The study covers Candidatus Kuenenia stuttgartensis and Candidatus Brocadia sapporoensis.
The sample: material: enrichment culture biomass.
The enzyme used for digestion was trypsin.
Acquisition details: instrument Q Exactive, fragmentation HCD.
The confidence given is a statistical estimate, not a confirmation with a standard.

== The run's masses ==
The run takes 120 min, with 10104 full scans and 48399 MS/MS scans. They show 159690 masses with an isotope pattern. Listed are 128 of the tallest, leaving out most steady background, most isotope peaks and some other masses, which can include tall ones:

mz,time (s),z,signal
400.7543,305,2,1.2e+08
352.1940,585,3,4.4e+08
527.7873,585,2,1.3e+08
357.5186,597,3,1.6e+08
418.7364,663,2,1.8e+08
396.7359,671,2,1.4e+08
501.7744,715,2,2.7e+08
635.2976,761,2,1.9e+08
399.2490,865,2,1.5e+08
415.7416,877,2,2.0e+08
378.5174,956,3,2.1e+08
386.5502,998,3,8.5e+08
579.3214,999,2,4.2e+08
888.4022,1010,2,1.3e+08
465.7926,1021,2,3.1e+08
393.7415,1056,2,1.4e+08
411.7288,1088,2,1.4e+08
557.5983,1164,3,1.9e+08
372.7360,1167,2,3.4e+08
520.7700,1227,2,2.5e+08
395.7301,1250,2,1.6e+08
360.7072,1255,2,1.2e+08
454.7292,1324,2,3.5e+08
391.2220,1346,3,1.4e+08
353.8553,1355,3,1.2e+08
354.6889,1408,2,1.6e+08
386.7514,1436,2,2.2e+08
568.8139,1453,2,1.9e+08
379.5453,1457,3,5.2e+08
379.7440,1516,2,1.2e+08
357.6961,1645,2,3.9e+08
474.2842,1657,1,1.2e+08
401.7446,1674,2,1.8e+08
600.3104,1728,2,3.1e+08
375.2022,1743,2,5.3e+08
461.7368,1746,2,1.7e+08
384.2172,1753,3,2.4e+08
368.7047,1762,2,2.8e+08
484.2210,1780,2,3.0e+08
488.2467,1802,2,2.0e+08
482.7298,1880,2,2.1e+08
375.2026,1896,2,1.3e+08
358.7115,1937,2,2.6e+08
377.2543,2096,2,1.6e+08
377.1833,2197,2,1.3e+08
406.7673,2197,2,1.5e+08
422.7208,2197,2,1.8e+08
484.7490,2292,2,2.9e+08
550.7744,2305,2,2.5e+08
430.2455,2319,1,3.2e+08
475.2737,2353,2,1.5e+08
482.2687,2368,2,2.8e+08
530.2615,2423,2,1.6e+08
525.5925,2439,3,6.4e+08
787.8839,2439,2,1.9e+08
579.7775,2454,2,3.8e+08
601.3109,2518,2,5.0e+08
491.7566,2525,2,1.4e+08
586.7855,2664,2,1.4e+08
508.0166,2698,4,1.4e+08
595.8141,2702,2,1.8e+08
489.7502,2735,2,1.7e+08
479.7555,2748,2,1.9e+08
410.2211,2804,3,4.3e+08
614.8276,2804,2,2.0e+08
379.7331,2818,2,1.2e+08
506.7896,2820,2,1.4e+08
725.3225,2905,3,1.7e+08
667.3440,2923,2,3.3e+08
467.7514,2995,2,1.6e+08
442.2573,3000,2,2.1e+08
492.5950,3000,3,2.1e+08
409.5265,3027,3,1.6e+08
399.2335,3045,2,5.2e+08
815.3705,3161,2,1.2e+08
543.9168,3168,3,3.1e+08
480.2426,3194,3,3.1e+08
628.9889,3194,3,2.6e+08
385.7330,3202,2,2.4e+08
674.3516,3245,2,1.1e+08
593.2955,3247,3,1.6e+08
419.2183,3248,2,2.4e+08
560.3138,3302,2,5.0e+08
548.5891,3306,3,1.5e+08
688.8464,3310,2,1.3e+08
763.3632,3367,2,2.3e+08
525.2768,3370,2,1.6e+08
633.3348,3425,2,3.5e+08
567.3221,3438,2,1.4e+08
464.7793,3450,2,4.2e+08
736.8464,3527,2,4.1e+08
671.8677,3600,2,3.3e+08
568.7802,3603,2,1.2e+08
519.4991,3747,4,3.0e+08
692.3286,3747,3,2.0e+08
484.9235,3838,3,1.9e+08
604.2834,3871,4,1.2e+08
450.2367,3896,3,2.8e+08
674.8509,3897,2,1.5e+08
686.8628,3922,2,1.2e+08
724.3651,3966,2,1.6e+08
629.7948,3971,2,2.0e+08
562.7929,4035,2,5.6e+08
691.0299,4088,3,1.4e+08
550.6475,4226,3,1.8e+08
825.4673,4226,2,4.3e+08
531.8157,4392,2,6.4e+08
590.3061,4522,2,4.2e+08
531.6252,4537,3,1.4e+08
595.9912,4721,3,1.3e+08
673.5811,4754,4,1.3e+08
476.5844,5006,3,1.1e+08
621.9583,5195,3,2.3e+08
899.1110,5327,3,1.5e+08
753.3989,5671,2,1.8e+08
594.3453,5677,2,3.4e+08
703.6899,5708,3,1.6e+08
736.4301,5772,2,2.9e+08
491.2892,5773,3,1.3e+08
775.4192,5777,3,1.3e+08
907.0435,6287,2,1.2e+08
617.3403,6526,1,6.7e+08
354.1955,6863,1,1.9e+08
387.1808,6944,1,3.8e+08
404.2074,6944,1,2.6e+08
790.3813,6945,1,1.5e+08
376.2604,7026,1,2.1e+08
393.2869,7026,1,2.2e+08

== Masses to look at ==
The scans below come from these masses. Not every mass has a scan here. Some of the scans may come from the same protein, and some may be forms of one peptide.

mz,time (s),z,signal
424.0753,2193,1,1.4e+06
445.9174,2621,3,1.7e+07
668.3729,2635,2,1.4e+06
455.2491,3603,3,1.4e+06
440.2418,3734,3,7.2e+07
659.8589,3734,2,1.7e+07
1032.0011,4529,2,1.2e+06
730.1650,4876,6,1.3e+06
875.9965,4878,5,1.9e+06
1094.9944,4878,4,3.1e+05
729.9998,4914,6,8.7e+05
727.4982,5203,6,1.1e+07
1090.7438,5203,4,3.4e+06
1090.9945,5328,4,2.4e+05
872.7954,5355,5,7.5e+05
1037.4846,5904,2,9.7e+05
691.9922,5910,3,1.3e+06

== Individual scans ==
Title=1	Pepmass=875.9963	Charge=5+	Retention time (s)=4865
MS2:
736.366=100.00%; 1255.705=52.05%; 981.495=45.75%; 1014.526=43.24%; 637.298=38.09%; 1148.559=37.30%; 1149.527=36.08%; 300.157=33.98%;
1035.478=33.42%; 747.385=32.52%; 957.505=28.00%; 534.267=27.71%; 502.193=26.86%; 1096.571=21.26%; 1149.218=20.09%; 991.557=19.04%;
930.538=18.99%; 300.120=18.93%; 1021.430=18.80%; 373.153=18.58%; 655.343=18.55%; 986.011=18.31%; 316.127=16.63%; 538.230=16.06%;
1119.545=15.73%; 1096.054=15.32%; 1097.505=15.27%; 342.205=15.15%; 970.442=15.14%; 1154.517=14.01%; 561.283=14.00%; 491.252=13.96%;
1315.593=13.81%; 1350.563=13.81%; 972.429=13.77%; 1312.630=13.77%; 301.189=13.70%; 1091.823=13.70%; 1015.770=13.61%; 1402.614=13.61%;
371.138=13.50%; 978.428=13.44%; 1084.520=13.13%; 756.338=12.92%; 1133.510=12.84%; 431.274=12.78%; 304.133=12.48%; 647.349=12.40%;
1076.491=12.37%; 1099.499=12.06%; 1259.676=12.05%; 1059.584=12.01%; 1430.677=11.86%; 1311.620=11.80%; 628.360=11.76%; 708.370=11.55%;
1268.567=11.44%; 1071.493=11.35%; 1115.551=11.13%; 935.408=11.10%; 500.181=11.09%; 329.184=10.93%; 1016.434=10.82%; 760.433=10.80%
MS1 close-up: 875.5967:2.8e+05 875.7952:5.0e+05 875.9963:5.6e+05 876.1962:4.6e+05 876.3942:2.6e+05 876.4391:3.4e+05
Annotation:
561.28 y4
747.39 y6
981.50 y8
491.25 y8^2
1430.68 y12
373.15 b3
502.19 b4
1021.43 y17-NH3^2
1149.53 b21-H2O^2
Proposed peptides: {"ADWEADLLATGGIEEC(cam)PARYPNM(ox)HDDFSTNPHSVNYHK selected as M+2": "30%", "ADWEADLLATGGIEEC(cam)PARYPN(deam)M(ox)HDDFSTNPHSVNYHK selected as M+1": "15%", "ADWEADLLATGGIEEC(cam)PARYPNM(ox)HDDFSTN(deam)PHSVNYHK selected as M+1": "5%", "other": "50%"}

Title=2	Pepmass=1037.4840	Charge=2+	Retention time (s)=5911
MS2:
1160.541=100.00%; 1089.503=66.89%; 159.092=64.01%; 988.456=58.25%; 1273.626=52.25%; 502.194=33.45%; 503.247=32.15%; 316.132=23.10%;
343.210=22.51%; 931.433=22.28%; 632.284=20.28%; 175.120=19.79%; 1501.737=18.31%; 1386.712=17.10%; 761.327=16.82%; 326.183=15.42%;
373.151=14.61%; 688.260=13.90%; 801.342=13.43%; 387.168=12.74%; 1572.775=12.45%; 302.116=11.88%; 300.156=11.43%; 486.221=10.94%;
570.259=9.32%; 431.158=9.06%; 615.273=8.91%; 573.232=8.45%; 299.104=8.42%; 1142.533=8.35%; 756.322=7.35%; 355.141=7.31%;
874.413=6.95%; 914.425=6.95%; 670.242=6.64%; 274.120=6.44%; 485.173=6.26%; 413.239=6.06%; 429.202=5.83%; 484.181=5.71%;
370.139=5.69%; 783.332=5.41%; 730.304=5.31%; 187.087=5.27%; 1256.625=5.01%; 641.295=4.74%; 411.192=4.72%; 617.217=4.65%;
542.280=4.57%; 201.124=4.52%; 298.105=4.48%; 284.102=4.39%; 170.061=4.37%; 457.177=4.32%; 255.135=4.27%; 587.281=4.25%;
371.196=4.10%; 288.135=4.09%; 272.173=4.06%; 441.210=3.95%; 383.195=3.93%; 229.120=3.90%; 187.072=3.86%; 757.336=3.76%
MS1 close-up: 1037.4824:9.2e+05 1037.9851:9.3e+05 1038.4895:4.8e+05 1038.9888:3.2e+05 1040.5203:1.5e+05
Annotation:
175.12 y1
343.21 y3
503.25 y4
632.28 y5
761.33 y6
874.41 y7
931.43 y8
988.46 y9
1089.50 y10
1160.54 y11
1273.63 y12
1386.71 y13
1501.74 y14
1572.78 y15
187.07 b2
373.15 b3
502.19 b4
573.23 b5
688.26 b6
801.34 b7
914.43 b8
326.18 y3-NH3
1142.53 y11-H2O
355.14 b3-H2O
484.18 b4-H2O
670.24 b6-H2O
783.33 b7-H2O
201.12 int DL-CO
229.12 int DL
274.12 int DW-CO
288.14 int WE-CO
300.16 int ADL
302.12 int DW
316.13 int WE
387.17 int WEA
413.24 int ADLL
429.20 int EADL
431.16 int DWE
159.09 W immonium
Proposed peptides: {"ADWEADLLATGGIEEC(cam)PAR": "99%"}

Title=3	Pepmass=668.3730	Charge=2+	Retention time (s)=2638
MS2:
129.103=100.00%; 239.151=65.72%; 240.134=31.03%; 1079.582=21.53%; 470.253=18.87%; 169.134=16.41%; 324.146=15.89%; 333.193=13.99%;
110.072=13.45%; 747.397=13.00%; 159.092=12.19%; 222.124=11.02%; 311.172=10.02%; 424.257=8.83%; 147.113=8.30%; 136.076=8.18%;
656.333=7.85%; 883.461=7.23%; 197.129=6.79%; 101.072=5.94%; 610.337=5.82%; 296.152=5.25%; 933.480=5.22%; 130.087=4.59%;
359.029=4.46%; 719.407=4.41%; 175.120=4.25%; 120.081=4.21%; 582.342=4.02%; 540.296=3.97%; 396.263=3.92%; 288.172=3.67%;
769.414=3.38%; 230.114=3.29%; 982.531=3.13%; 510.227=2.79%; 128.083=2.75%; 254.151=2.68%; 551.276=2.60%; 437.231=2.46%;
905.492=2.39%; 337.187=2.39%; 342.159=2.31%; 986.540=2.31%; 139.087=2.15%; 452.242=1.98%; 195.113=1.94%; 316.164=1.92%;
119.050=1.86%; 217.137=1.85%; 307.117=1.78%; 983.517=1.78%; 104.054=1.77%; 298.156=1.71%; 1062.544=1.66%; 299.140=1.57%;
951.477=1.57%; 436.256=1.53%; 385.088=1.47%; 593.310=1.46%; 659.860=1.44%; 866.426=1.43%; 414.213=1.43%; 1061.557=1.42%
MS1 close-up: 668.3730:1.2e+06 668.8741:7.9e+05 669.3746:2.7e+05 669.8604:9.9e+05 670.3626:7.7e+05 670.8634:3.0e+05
Annotation:
147.11 y1
333.19 y2
470.25 y3
656.33 y4
769.41 y5
883.46 y6
982.53 y7
1079.58 y8
540.30 y8^2
129.10 y1-H2O
130.09 y1-NH3
316.16 y2-NH3
452.24 y3-H2O
239.15 b2-H2O
240.13 b2-NH3
337.19 b3-NH3
436.26 b4-NH3
101.07 a1
659.86 precursor-NH3^2
169.13 int PV-CO
197.13 int PV
296.15 int WH-CO
311.17 int PVN
324.15 int WH
414.21 int NLW
424.26 int PVNL
437.23 int LWH
510.23 int WHW
551.28 int NLWH
610.34 int PVNLW
747.40 int PVNLWH
110.07 H immonium
159.09 W immonium
Proposed peptides: {"QKPVNLWHWK": "99%"}

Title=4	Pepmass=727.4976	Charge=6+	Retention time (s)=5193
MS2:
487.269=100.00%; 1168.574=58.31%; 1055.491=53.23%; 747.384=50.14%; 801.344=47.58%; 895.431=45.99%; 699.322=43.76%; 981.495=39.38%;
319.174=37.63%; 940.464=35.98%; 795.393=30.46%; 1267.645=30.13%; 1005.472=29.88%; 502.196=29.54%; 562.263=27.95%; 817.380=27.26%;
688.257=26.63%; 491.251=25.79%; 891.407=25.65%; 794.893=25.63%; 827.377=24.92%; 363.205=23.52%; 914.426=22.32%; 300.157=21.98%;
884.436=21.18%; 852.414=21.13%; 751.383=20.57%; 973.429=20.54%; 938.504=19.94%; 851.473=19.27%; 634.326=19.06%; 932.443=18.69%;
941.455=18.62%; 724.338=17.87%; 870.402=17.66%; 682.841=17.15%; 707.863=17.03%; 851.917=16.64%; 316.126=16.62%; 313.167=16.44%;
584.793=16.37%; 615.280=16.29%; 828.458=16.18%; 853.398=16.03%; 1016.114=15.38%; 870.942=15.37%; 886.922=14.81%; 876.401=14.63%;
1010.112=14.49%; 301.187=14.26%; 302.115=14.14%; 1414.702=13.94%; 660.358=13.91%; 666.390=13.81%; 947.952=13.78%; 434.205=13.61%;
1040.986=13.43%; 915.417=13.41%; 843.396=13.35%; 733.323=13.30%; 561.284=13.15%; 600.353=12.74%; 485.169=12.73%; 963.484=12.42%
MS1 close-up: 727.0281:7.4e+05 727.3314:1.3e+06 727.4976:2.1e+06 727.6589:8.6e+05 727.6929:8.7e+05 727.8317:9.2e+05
Annotation:
561.28 y4
660.36 y5
747.38 y6
884.44 y7
981.50 y8
491.25 y8^2
876.40 y22^3
502.20 b4
688.26 b6
801.34 b7
914.43 b8
434.21 y7-NH3^2
963.48 y8-H2O
724.34 precursor-NH3^6
300.16 int ADL
Proposed peptides: {"ADWEADLLATGGIEEC(cam)PARYPNMHDDFSTNPHSVNYHK selected as M+2": "50%", "ADWEADLLATGGIEEC(cam)PARYPNMHDDFSTN(deam)PHSVNYHK selected as M+1": "25%", "ADWEADLLATGGIEEC(cam)PARYPN(deam)MHDDFSTNPHSVNYHK selected as M+1": "15%"}

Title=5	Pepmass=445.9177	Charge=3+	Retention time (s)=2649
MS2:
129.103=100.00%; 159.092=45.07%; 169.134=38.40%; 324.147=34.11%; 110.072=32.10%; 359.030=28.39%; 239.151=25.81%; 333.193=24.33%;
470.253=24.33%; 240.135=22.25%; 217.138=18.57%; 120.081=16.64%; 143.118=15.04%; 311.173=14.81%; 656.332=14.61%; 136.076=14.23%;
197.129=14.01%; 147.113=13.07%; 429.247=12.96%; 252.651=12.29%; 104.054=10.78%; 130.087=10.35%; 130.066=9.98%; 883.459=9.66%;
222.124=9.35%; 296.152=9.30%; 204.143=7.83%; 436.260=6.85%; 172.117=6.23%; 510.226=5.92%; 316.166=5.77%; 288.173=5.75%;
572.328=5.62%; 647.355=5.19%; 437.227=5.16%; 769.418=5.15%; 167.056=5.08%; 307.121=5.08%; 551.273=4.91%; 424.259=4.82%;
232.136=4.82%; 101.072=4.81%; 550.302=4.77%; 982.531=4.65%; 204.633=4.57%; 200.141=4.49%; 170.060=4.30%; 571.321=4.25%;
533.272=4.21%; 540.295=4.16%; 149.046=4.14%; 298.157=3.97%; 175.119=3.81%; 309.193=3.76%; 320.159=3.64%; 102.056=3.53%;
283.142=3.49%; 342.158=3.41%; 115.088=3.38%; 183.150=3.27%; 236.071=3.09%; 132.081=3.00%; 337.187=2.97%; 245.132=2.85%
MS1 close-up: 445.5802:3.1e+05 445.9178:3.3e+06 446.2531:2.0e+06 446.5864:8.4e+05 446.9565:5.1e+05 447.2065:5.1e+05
The same neutral mass as scan 3, at another charge and at about the same time. Recurring here: scan 3's y1, y2, y3, y4, y5, y6, y7 and y8^2.
Annotation:
147.11 y1
333.19 y2
470.25 y3
656.33 y4
769.42 y5
883.46 y6
982.53 y7
540.30 y8^2
129.10 y1-H2O
130.09 y1-NH3
316.17 y2-NH3
320.16 y4-NH3^2
239.15 b2-H2O
240.14 b2-NH3
337.19 b3-NH3
436.26 b4-NH3
550.30 b5-NH3
101.07 a1
311.17 int PVN
424.26 int PVNL
510.23 int WHW
551.27 int NLWH
110.07 H immonium
159.09 W immonium
Proposed peptides: {"QKPVNLWHWK": "99%"}

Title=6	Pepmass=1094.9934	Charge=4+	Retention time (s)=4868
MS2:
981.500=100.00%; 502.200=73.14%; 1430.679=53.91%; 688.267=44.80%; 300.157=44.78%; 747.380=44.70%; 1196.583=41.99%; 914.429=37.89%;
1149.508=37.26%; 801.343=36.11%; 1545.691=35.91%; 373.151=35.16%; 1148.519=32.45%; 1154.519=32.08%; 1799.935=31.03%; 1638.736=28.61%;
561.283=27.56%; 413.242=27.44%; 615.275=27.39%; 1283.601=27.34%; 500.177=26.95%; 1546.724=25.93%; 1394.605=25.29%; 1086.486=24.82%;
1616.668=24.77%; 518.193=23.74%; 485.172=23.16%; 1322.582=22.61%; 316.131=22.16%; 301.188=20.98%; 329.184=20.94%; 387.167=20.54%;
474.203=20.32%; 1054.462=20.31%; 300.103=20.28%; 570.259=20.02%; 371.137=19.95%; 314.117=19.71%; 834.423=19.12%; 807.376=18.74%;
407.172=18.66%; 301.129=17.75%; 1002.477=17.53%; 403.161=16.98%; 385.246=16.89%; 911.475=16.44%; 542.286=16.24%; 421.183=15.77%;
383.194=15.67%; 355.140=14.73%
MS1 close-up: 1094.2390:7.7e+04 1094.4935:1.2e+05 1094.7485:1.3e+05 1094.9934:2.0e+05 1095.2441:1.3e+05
Annotation:
561.28 y4
747.38 y6
981.50 y8
1196.58 y10
1283.60 y11
1430.68 y12
1545.69 y13
1322.58 y22^2
1616.67 y27^2
1154.52 y30^3
373.15 b3
502.20 b4
688.27 b6
801.34 b7
914.43 b8
355.14 b3-H2O
1149.51 b21-H2O^2
300.16 int ADL
301.13 int YH
316.13 int WE
329.18 int TGGI
387.17 int WEA
413.24 int ADLL
Proposed peptides: {"ADWEADLLATGGIEEC(cam)PARYPN(deam)M(ox)HDDFSTNPHSVNYHK selected as M+2": "45%", "ADWEADLLATGGIEEC(cam)PARYPNM(ox)HDDFSTNPHSVNYHK selected as M+3": "40%", "other": "15%"}

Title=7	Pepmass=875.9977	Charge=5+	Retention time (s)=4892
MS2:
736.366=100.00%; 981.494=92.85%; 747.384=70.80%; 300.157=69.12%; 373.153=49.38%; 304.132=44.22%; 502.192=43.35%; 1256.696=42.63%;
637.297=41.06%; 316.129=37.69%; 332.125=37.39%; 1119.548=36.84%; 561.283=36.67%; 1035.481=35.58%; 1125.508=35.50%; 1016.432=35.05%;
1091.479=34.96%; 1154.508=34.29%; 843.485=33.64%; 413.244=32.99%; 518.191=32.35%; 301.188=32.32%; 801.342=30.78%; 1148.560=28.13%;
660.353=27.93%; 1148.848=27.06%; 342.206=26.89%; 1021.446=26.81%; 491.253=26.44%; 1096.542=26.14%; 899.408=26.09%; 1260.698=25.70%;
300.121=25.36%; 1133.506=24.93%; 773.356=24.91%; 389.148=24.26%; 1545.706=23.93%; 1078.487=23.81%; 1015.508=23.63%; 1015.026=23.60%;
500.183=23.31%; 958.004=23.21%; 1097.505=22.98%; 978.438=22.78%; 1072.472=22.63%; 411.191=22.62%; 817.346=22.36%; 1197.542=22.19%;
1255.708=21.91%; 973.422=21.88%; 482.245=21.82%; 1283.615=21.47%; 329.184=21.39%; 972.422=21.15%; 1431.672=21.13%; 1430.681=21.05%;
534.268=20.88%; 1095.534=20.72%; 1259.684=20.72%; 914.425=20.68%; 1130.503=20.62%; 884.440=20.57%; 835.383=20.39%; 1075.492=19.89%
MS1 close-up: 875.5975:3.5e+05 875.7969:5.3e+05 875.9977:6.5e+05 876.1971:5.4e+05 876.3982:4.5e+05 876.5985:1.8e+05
Annotation:
561.28 y4
660.35 y5
747.38 y6
884.44 y7
981.49 y8
491.25 y8^2
1095.53 y9
1283.62 y11
1430.68 y12
1545.71 y13
773.36 y13^2
899.41 y15^2
1078.49 y18^2
1130.50 y29^3
373.15 b3
502.19 b4
801.34 b7
914.43 b8
482.25 y8-H2O^2
1021.45 y17-NH3^2
1125.51 b11-H2O
300.16 int ADL
329.18 int TGGI
342.21 int DLL
413.24 int ADLL
1096.54 y9 13C
Proposed peptides: {"ADWEADLLATGGIEEC(cam)PARYPNM(ox)HDDFSTNPHSVNYHK selected as M+2": "80%", "other": "20%"}

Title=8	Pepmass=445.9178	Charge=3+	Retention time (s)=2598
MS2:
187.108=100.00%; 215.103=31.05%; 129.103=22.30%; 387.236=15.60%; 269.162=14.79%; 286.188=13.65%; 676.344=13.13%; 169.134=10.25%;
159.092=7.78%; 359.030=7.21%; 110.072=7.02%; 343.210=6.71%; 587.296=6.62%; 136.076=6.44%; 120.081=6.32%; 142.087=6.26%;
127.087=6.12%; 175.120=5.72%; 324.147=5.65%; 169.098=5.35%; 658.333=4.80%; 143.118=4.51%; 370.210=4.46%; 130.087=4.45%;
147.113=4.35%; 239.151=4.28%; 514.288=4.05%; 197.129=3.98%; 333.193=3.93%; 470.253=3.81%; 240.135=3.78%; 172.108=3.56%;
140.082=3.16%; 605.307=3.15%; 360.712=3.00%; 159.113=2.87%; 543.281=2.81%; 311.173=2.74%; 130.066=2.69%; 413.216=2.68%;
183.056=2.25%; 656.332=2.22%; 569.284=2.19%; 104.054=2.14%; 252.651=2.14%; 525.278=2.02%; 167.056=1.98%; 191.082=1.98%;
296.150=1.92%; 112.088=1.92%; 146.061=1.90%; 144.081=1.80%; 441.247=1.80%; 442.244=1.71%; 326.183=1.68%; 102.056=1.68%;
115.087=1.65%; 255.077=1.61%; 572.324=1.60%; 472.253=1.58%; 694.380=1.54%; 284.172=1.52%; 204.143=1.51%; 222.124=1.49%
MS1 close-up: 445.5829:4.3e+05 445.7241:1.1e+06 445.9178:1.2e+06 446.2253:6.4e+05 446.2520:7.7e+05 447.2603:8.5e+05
The same neutral mass as scan 3, at another charge. The peaks in common include that scan's y1, y2, y3 and y4.
Annotation:
147.11 y1
333.19 y2
470.25 y3
656.33 y4
129.10 y1-H2O
130.09 y1-NH3
239.15 b2-H2O
240.14 b2-NH3
169.10 b3-NH3^2
110.07 H immonium
159.09 W immonium
Proposed peptides: {"QKPVNLWHWK": "90%"}

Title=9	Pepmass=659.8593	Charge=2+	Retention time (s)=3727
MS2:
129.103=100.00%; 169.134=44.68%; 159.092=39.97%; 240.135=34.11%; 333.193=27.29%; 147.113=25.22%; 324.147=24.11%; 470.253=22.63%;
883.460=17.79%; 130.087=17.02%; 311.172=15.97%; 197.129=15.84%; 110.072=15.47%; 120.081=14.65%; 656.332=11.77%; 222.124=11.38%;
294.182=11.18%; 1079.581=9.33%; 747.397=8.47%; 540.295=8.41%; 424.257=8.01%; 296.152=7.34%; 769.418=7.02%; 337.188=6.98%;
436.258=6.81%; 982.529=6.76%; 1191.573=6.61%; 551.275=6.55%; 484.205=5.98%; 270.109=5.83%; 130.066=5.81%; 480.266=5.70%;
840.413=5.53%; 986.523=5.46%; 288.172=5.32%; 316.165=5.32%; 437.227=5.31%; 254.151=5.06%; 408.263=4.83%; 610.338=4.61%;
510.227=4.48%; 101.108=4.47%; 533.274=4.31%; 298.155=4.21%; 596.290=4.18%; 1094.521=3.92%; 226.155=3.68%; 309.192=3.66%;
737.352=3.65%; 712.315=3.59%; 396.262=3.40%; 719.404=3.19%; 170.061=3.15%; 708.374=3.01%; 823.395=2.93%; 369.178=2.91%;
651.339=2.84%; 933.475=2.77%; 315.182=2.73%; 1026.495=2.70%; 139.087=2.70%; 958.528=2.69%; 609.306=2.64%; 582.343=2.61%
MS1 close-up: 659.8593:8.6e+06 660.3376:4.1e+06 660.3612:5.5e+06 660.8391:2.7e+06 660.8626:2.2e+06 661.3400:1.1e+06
Compared with scan 5, this peptide measures about 17.03 Da lighter. The peaks in common include scan 5's y1, y2, y3, y4, y5, y6, y7 and y8^2.
Annotation:
147.11 y1
333.19 y2
470.25 y3
656.33 y4
769.42 y5
883.46 y6
982.53 y7
1079.58 y8
540.30 y8^2
240.14 b2
337.19 b3
436.26 b4
986.52 b8
129.10 y1-H2O
130.09 y1-NH3
315.18 y2-H2O
316.17 y2-NH3
222.12 b2-H2O
533.27 b5-NH3
309.19 a3
408.26 a4
958.53 a8
651.34 precursor-NH3^2
169.13 int PV-CO
197.13 int PV
296.15 int WH-CO
311.17 int PVN
324.15 int WH
424.26 int PVNL
510.23 int WHW
551.28 int NLWH
610.34 int PVNLW
747.40 int PVNLWH
101.11 K immonium
110.07 H immonium
159.09 W immonium
Proposed peptides: {"(pyro)-QKPVNLWHWK": "99%"}
Likely interfering peptide: KPGDVDVEWFK [z=2] - b2 226.16, y2 294.18, y3 480.27, y4 609.31, y5 708.37, y6 823.40, b8 840.41, b9 1026.50, y9 1094.52, y10 1191.57

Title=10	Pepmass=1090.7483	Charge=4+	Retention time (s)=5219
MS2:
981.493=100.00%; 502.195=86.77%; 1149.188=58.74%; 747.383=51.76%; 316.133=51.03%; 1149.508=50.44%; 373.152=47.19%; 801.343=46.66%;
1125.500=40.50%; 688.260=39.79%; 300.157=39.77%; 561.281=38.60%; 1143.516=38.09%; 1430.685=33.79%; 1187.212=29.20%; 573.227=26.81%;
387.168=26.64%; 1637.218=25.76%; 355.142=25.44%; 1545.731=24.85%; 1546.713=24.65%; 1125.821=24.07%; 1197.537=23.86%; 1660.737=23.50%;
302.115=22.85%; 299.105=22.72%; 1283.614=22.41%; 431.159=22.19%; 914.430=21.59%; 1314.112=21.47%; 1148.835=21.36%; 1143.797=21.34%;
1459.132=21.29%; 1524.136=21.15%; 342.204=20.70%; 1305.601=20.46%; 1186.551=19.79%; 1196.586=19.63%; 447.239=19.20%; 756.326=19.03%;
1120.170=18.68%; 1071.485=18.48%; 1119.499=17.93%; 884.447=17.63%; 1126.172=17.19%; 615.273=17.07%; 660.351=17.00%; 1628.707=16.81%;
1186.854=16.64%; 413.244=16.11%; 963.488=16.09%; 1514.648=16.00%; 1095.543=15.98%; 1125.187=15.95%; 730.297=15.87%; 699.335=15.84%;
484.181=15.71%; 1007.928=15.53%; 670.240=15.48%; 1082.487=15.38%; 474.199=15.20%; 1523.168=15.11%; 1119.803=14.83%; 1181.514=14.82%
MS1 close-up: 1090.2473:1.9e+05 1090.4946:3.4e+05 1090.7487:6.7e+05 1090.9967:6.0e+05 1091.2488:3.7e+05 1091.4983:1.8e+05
Annotation:
447.24 y3
561.28 y4
660.35 y5
747.38 y6
884.45 y7
981.49 y8
1095.54 y9
1196.59 y10
1283.61 y11
1430.69 y12
1545.73 y13
1660.74 y14
1314.11 y22^2
1523.17 y25^2
1148.84 y30^3
1186.55 y31^3
373.15 b3
502.20 b4
573.23 b5
688.26 b6
801.34 b7
914.43 b8
1143.52 b11
963.49 y8-H2O
1305.60 y22-NH3^2
1514.65 y25-NH3^2
355.14 b3-H2O
484.18 b4-H2O
670.24 b6-H2O
474.20 a4
300.16 int ADL
302.12 int DW
316.13 int WE
342.20 int DLL
387.17 int WEA
413.24 int ADLL
431.16 int DWE
Proposed peptides: {"ADWEADLLATGGIEEC(cam)PARYPNMHDDFSTNPHSVNYHK selected as M+2": "90%", "ADWEADLLATGGIEEC(cam)PARYPN(deam)MHDDFSTNPHSVNYHK selected as M+1": "10%"}

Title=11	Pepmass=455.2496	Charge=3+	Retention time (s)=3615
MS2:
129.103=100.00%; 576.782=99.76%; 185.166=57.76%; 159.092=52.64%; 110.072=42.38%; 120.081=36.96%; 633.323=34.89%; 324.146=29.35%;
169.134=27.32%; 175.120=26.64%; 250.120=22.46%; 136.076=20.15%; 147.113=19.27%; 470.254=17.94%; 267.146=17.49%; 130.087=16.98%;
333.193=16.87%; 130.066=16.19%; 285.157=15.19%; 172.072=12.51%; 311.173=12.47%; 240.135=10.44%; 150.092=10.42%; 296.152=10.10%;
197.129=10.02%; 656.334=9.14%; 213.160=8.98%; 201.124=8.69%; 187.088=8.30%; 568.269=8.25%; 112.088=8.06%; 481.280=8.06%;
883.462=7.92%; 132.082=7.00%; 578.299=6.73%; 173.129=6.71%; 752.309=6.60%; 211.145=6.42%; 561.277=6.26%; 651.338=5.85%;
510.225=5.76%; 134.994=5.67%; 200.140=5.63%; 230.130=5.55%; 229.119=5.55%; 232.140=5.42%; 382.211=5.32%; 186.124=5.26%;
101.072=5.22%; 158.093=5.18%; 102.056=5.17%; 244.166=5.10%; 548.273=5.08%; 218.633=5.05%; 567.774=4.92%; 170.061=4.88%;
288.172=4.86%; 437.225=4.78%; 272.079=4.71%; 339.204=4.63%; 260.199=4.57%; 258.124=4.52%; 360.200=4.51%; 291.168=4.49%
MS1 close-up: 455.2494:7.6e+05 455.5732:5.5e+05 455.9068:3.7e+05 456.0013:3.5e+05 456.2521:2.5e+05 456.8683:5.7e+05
Annotation:
147.11 y1
333.19 y2
470.25 y3
656.33 y4
883.46 y6
285.16 b2
382.21 b3
481.28 b4
129.10 y1-H2O
130.09 y1-NH3
267.15 b2-H2O
232.14 b4-H2O^2
578.30 b5-NH3
311.17 int PVN
510.23 int WHW
101.07 Q immonium
110.07 H immonium
159.09 W immonium
Proposed peptides: {"(fo)-QKPVNLWHWK": "45%", "QK(fo)PVNLWHWK": "40%", "other": "15%"}

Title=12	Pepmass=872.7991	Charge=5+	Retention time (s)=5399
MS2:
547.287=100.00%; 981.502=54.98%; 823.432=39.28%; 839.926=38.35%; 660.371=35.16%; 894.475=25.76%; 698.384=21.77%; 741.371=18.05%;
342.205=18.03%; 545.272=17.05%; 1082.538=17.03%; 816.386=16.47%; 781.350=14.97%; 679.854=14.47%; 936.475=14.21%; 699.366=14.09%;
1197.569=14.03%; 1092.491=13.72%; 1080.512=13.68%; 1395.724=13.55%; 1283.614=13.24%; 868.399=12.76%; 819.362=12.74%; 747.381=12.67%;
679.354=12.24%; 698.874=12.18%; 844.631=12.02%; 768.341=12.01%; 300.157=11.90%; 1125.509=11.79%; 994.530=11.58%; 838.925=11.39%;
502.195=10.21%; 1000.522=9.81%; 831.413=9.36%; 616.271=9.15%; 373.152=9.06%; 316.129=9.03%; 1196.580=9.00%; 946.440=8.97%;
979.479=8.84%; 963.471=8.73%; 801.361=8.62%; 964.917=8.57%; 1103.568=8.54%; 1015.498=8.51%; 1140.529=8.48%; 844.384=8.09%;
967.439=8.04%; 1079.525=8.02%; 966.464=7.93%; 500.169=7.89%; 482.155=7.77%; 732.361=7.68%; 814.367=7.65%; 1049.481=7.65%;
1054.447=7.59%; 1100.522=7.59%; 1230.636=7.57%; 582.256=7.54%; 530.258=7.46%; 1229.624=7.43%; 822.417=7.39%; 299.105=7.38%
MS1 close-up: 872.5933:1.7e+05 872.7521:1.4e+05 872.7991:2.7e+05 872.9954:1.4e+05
Annotation:
747.38 y6
981.50 y8
1196.58 y10
1283.61 y11
964.92 y16^2
768.34 y19^3
373.15 b3
502.20 b4
963.47 y8-H2O
967.44 b9-H2O
1125.51 b11-H2O
Proposed peptides: {"ADWEADLLATGGIEEC(cam)PARYPNMHDDFSTNPHSVNYHK selected as M+2": "55%", "other": "45%"}

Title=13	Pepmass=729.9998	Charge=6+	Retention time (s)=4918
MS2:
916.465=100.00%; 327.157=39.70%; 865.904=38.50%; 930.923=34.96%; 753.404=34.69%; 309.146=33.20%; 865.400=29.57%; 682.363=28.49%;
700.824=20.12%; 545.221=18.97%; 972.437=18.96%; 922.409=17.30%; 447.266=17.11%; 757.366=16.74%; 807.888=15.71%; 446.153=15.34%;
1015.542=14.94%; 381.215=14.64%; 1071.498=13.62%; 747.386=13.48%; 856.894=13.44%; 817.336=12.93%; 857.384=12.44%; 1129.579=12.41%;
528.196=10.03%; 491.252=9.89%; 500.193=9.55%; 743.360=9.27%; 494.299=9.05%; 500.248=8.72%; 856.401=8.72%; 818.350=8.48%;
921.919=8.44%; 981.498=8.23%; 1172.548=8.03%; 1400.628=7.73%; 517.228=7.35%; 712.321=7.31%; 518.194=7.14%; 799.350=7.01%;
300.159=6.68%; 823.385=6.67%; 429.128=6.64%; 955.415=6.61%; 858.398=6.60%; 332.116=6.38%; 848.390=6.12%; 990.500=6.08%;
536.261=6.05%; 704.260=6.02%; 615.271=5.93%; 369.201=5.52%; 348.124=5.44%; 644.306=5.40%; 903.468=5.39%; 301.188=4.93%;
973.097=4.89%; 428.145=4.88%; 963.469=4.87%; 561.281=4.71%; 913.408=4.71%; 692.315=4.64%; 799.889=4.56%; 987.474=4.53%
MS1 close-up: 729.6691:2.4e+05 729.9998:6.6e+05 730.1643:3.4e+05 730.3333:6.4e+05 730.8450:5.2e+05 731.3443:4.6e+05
Annotation:
561.28 y4
747.39 y6
981.50 y8
491.25 y8^2
518.19 b4
704.26 b6
817.34 b7
Proposed peptides: {"ADW(ox)EADLLATGGIEEC(cam)PARYPNMHDDFSTNPHSVNYHK selected as M+1": "55%", "other": "45%"}

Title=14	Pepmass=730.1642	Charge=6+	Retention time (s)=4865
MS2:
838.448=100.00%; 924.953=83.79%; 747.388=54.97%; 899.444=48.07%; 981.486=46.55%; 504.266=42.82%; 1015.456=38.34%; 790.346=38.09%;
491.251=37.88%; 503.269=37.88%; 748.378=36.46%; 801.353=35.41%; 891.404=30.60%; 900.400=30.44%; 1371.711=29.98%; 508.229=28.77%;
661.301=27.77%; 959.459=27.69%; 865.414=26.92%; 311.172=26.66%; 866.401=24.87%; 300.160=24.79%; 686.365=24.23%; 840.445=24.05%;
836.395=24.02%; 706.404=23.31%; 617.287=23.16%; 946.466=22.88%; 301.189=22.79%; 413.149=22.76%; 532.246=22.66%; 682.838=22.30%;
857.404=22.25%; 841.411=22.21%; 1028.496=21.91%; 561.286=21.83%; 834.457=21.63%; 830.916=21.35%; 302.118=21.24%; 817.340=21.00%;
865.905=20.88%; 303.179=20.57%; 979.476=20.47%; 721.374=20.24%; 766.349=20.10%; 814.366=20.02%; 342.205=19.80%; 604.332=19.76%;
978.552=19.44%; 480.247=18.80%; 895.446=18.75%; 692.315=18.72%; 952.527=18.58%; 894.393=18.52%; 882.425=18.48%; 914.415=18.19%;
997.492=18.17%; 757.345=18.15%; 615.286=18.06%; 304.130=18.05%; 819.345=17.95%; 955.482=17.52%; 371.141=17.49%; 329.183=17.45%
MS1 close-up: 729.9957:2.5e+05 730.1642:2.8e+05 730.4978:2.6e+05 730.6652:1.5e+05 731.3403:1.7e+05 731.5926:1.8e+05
Annotation:
561.29 y4
747.39 y6
981.49 y8
491.25 y8^2
801.35 b7
914.42 b8
1028.50 b19^2
Proposed peptides: {"ADWEADLLATGGIEEC(cam)PARYPNM(ox)HDDFSTNPHSVNYHK selected as M+2": "30%", "ADW(ox)EADLLATGGIEEC(cam)PARYPNMHDDFSTNPHSVNYHK selected as M+2": "10%", "ADWEADLLATGGIEEC(cam)PARYPNM(ox)HDDFSTN(deam)PHSVNYHK selected as M+1": "5%", "other": "55%"}

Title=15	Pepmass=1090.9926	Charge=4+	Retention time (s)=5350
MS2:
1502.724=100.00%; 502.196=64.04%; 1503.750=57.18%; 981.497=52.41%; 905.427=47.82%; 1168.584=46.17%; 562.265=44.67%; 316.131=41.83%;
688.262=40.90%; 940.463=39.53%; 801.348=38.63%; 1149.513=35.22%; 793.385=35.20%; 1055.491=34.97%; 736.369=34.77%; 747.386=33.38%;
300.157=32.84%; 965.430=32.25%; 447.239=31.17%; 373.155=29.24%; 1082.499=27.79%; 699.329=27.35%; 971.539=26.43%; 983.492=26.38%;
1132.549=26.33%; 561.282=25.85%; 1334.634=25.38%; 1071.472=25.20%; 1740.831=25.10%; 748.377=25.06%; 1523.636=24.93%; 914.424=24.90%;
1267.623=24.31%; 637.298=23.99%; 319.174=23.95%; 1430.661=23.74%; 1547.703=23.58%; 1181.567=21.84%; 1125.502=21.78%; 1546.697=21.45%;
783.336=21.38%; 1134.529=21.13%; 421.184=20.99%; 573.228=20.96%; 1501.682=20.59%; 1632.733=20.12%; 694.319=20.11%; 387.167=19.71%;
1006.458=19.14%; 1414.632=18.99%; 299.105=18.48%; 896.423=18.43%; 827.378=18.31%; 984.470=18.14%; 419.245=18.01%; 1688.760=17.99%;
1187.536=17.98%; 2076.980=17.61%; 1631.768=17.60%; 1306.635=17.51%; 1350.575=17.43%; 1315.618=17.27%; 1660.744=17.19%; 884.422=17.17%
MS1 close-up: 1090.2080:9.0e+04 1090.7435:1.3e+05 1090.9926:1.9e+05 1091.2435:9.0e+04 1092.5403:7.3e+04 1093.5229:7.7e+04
Annotation:
447.24 y3
561.28 y4
747.39 y6
884.42 y7
981.50 y8
1546.70 y13
965.43 y16^2
1523.64 y25^2
1125.50 y29^3
373.16 b3
502.20 b4
573.23 b5
688.26 b6
801.35 b7
914.42 b8
1414.63 y12-NH3
783.34 b7-H2O
896.42 b8-H2O
1149.51 b21-H2O^2
300.16 int ADL
387.17 int WEA
1547.70 y13 13C
Proposed peptides: {"ADWEADLLATGGIEEC(cam)PARYPNMHDDFSTN(deam)PHSVNYHK selected as M+2": "35%", "ADWEADLLATGGIEEC(cam)PARYPN(deam)MHDDFSTNPHSVNYHK selected as M+2": "35%", "ADWEADLLATGGIEEC(cam)PARYPNMHDDFSTNPHSVNYHK selected as M+3": "20%"}

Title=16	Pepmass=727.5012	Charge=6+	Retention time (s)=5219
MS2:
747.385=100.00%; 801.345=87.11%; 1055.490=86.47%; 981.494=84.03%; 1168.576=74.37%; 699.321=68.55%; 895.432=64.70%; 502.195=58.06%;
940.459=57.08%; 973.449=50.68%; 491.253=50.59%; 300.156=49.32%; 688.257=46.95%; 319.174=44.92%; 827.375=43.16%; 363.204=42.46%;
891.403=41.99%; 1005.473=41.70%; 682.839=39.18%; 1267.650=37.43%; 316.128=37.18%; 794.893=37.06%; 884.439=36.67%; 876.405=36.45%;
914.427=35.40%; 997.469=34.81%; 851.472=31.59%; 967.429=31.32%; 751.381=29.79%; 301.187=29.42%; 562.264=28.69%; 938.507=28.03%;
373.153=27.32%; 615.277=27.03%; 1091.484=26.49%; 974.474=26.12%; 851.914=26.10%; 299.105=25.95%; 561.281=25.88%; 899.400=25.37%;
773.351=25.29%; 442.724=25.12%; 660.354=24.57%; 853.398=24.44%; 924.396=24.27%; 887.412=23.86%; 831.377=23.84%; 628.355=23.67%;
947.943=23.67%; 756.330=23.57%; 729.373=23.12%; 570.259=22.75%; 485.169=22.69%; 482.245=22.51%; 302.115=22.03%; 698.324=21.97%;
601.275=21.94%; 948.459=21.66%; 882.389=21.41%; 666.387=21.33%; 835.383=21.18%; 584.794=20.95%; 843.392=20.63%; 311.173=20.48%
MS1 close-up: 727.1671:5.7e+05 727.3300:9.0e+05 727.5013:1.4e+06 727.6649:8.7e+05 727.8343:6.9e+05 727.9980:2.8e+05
Annotation:
561.28 y4
660.35 y5
747.39 y6
884.44 y7
442.72 y7^2
981.49 y8
491.25 y8^2
773.35 y13^2
899.40 y15^2
876.41 y22^3
1091.48 y28^3
373.15 b3
502.20 b4
688.26 b6
801.35 b7
914.43 b8
729.37 y6-H2O
482.25 y8-H2O^2
300.16 int ADL
698.32 int PHSVNY
699.32 int PHSVNY 13C
Proposed peptides: {"ADWEADLLATGGIEEC(cam)PARYPNMHDDFSTNPHSVNYHK selected as M+2": "85%", "other": "15%"}

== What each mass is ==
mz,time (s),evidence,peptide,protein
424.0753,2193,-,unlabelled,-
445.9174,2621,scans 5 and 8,QKPVNLWHWK,nrxC
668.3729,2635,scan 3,QKPVNLWHWK,nrxC
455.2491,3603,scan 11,(fo)-QKPVNLWHWK (site uncertain),nrxC
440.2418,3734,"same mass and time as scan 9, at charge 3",(pyro)-QKPVNLWHWK,nrxC
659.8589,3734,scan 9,(pyro)-QKPVNLWHWK,nrxC
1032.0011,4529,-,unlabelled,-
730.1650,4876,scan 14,ADWEADLLATGGIEEC(cam)PARYPNM(ox)HDDFSTNPHSVNYHK selected as M+2 (only a guess),"nrxC, if the peptide is right"
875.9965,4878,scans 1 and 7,ADWEADLLATGGIEEC(cam)PARYPNM(ox)HDDFSTNPHSVNYHK selected as M+2 (uncertain),"nrxC, if the peptide is right"
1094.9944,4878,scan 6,ADWEADLLATGGIEEC(cam)PARYPN(deam)M(ox)HDDFSTNPHSVNYHK selected as M+2 (uncertain),nrxC
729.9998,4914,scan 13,ADW(ox)EADLLATGGIEEC(cam)PARYPNMHDDFSTNPHSVNYHK selected as M+1 (uncertain),"nrxC, if the peptide is right"
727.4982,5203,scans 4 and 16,ADWEADLLATGGIEEC(cam)PARYPNMHDDFSTNPHSVNYHK selected as M+2,nrxC
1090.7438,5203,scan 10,ADWEADLLATGGIEEC(cam)PARYPNMHDDFSTNPHSVNYHK selected as M+2,nrxC
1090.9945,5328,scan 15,ADWEADLLATGGIEEC(cam)PARYPNMHDDFSTN(deam)PHSVNYHK selected as M+2 (uncertain),nrxC
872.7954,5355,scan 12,ADWEADLLATGGIEEC(cam)PARYPNMHDDFSTNPHSVNYHK selected as M+2 (uncertain),"nrxC, if the peptide is right"
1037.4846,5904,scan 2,ADWEADLLATGGIEEC(cam)PAR,nrxC
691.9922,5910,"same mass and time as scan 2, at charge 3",ADWEADLLATGGIEEC(cam)PAR,nrxC

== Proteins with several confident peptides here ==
- Scans 2, 3, 4, 5, 6, 8, 9, 10, 11, 15 and 16: 3 peptides of Nitrite oxidoreductase subunit C (nrxC, Q1PZD4, Kuenenia stuttgartiensis). These scans cover residues 159-206 of its 322 residues. Scans 1, 7, 12, 13 and 14 may belong here too.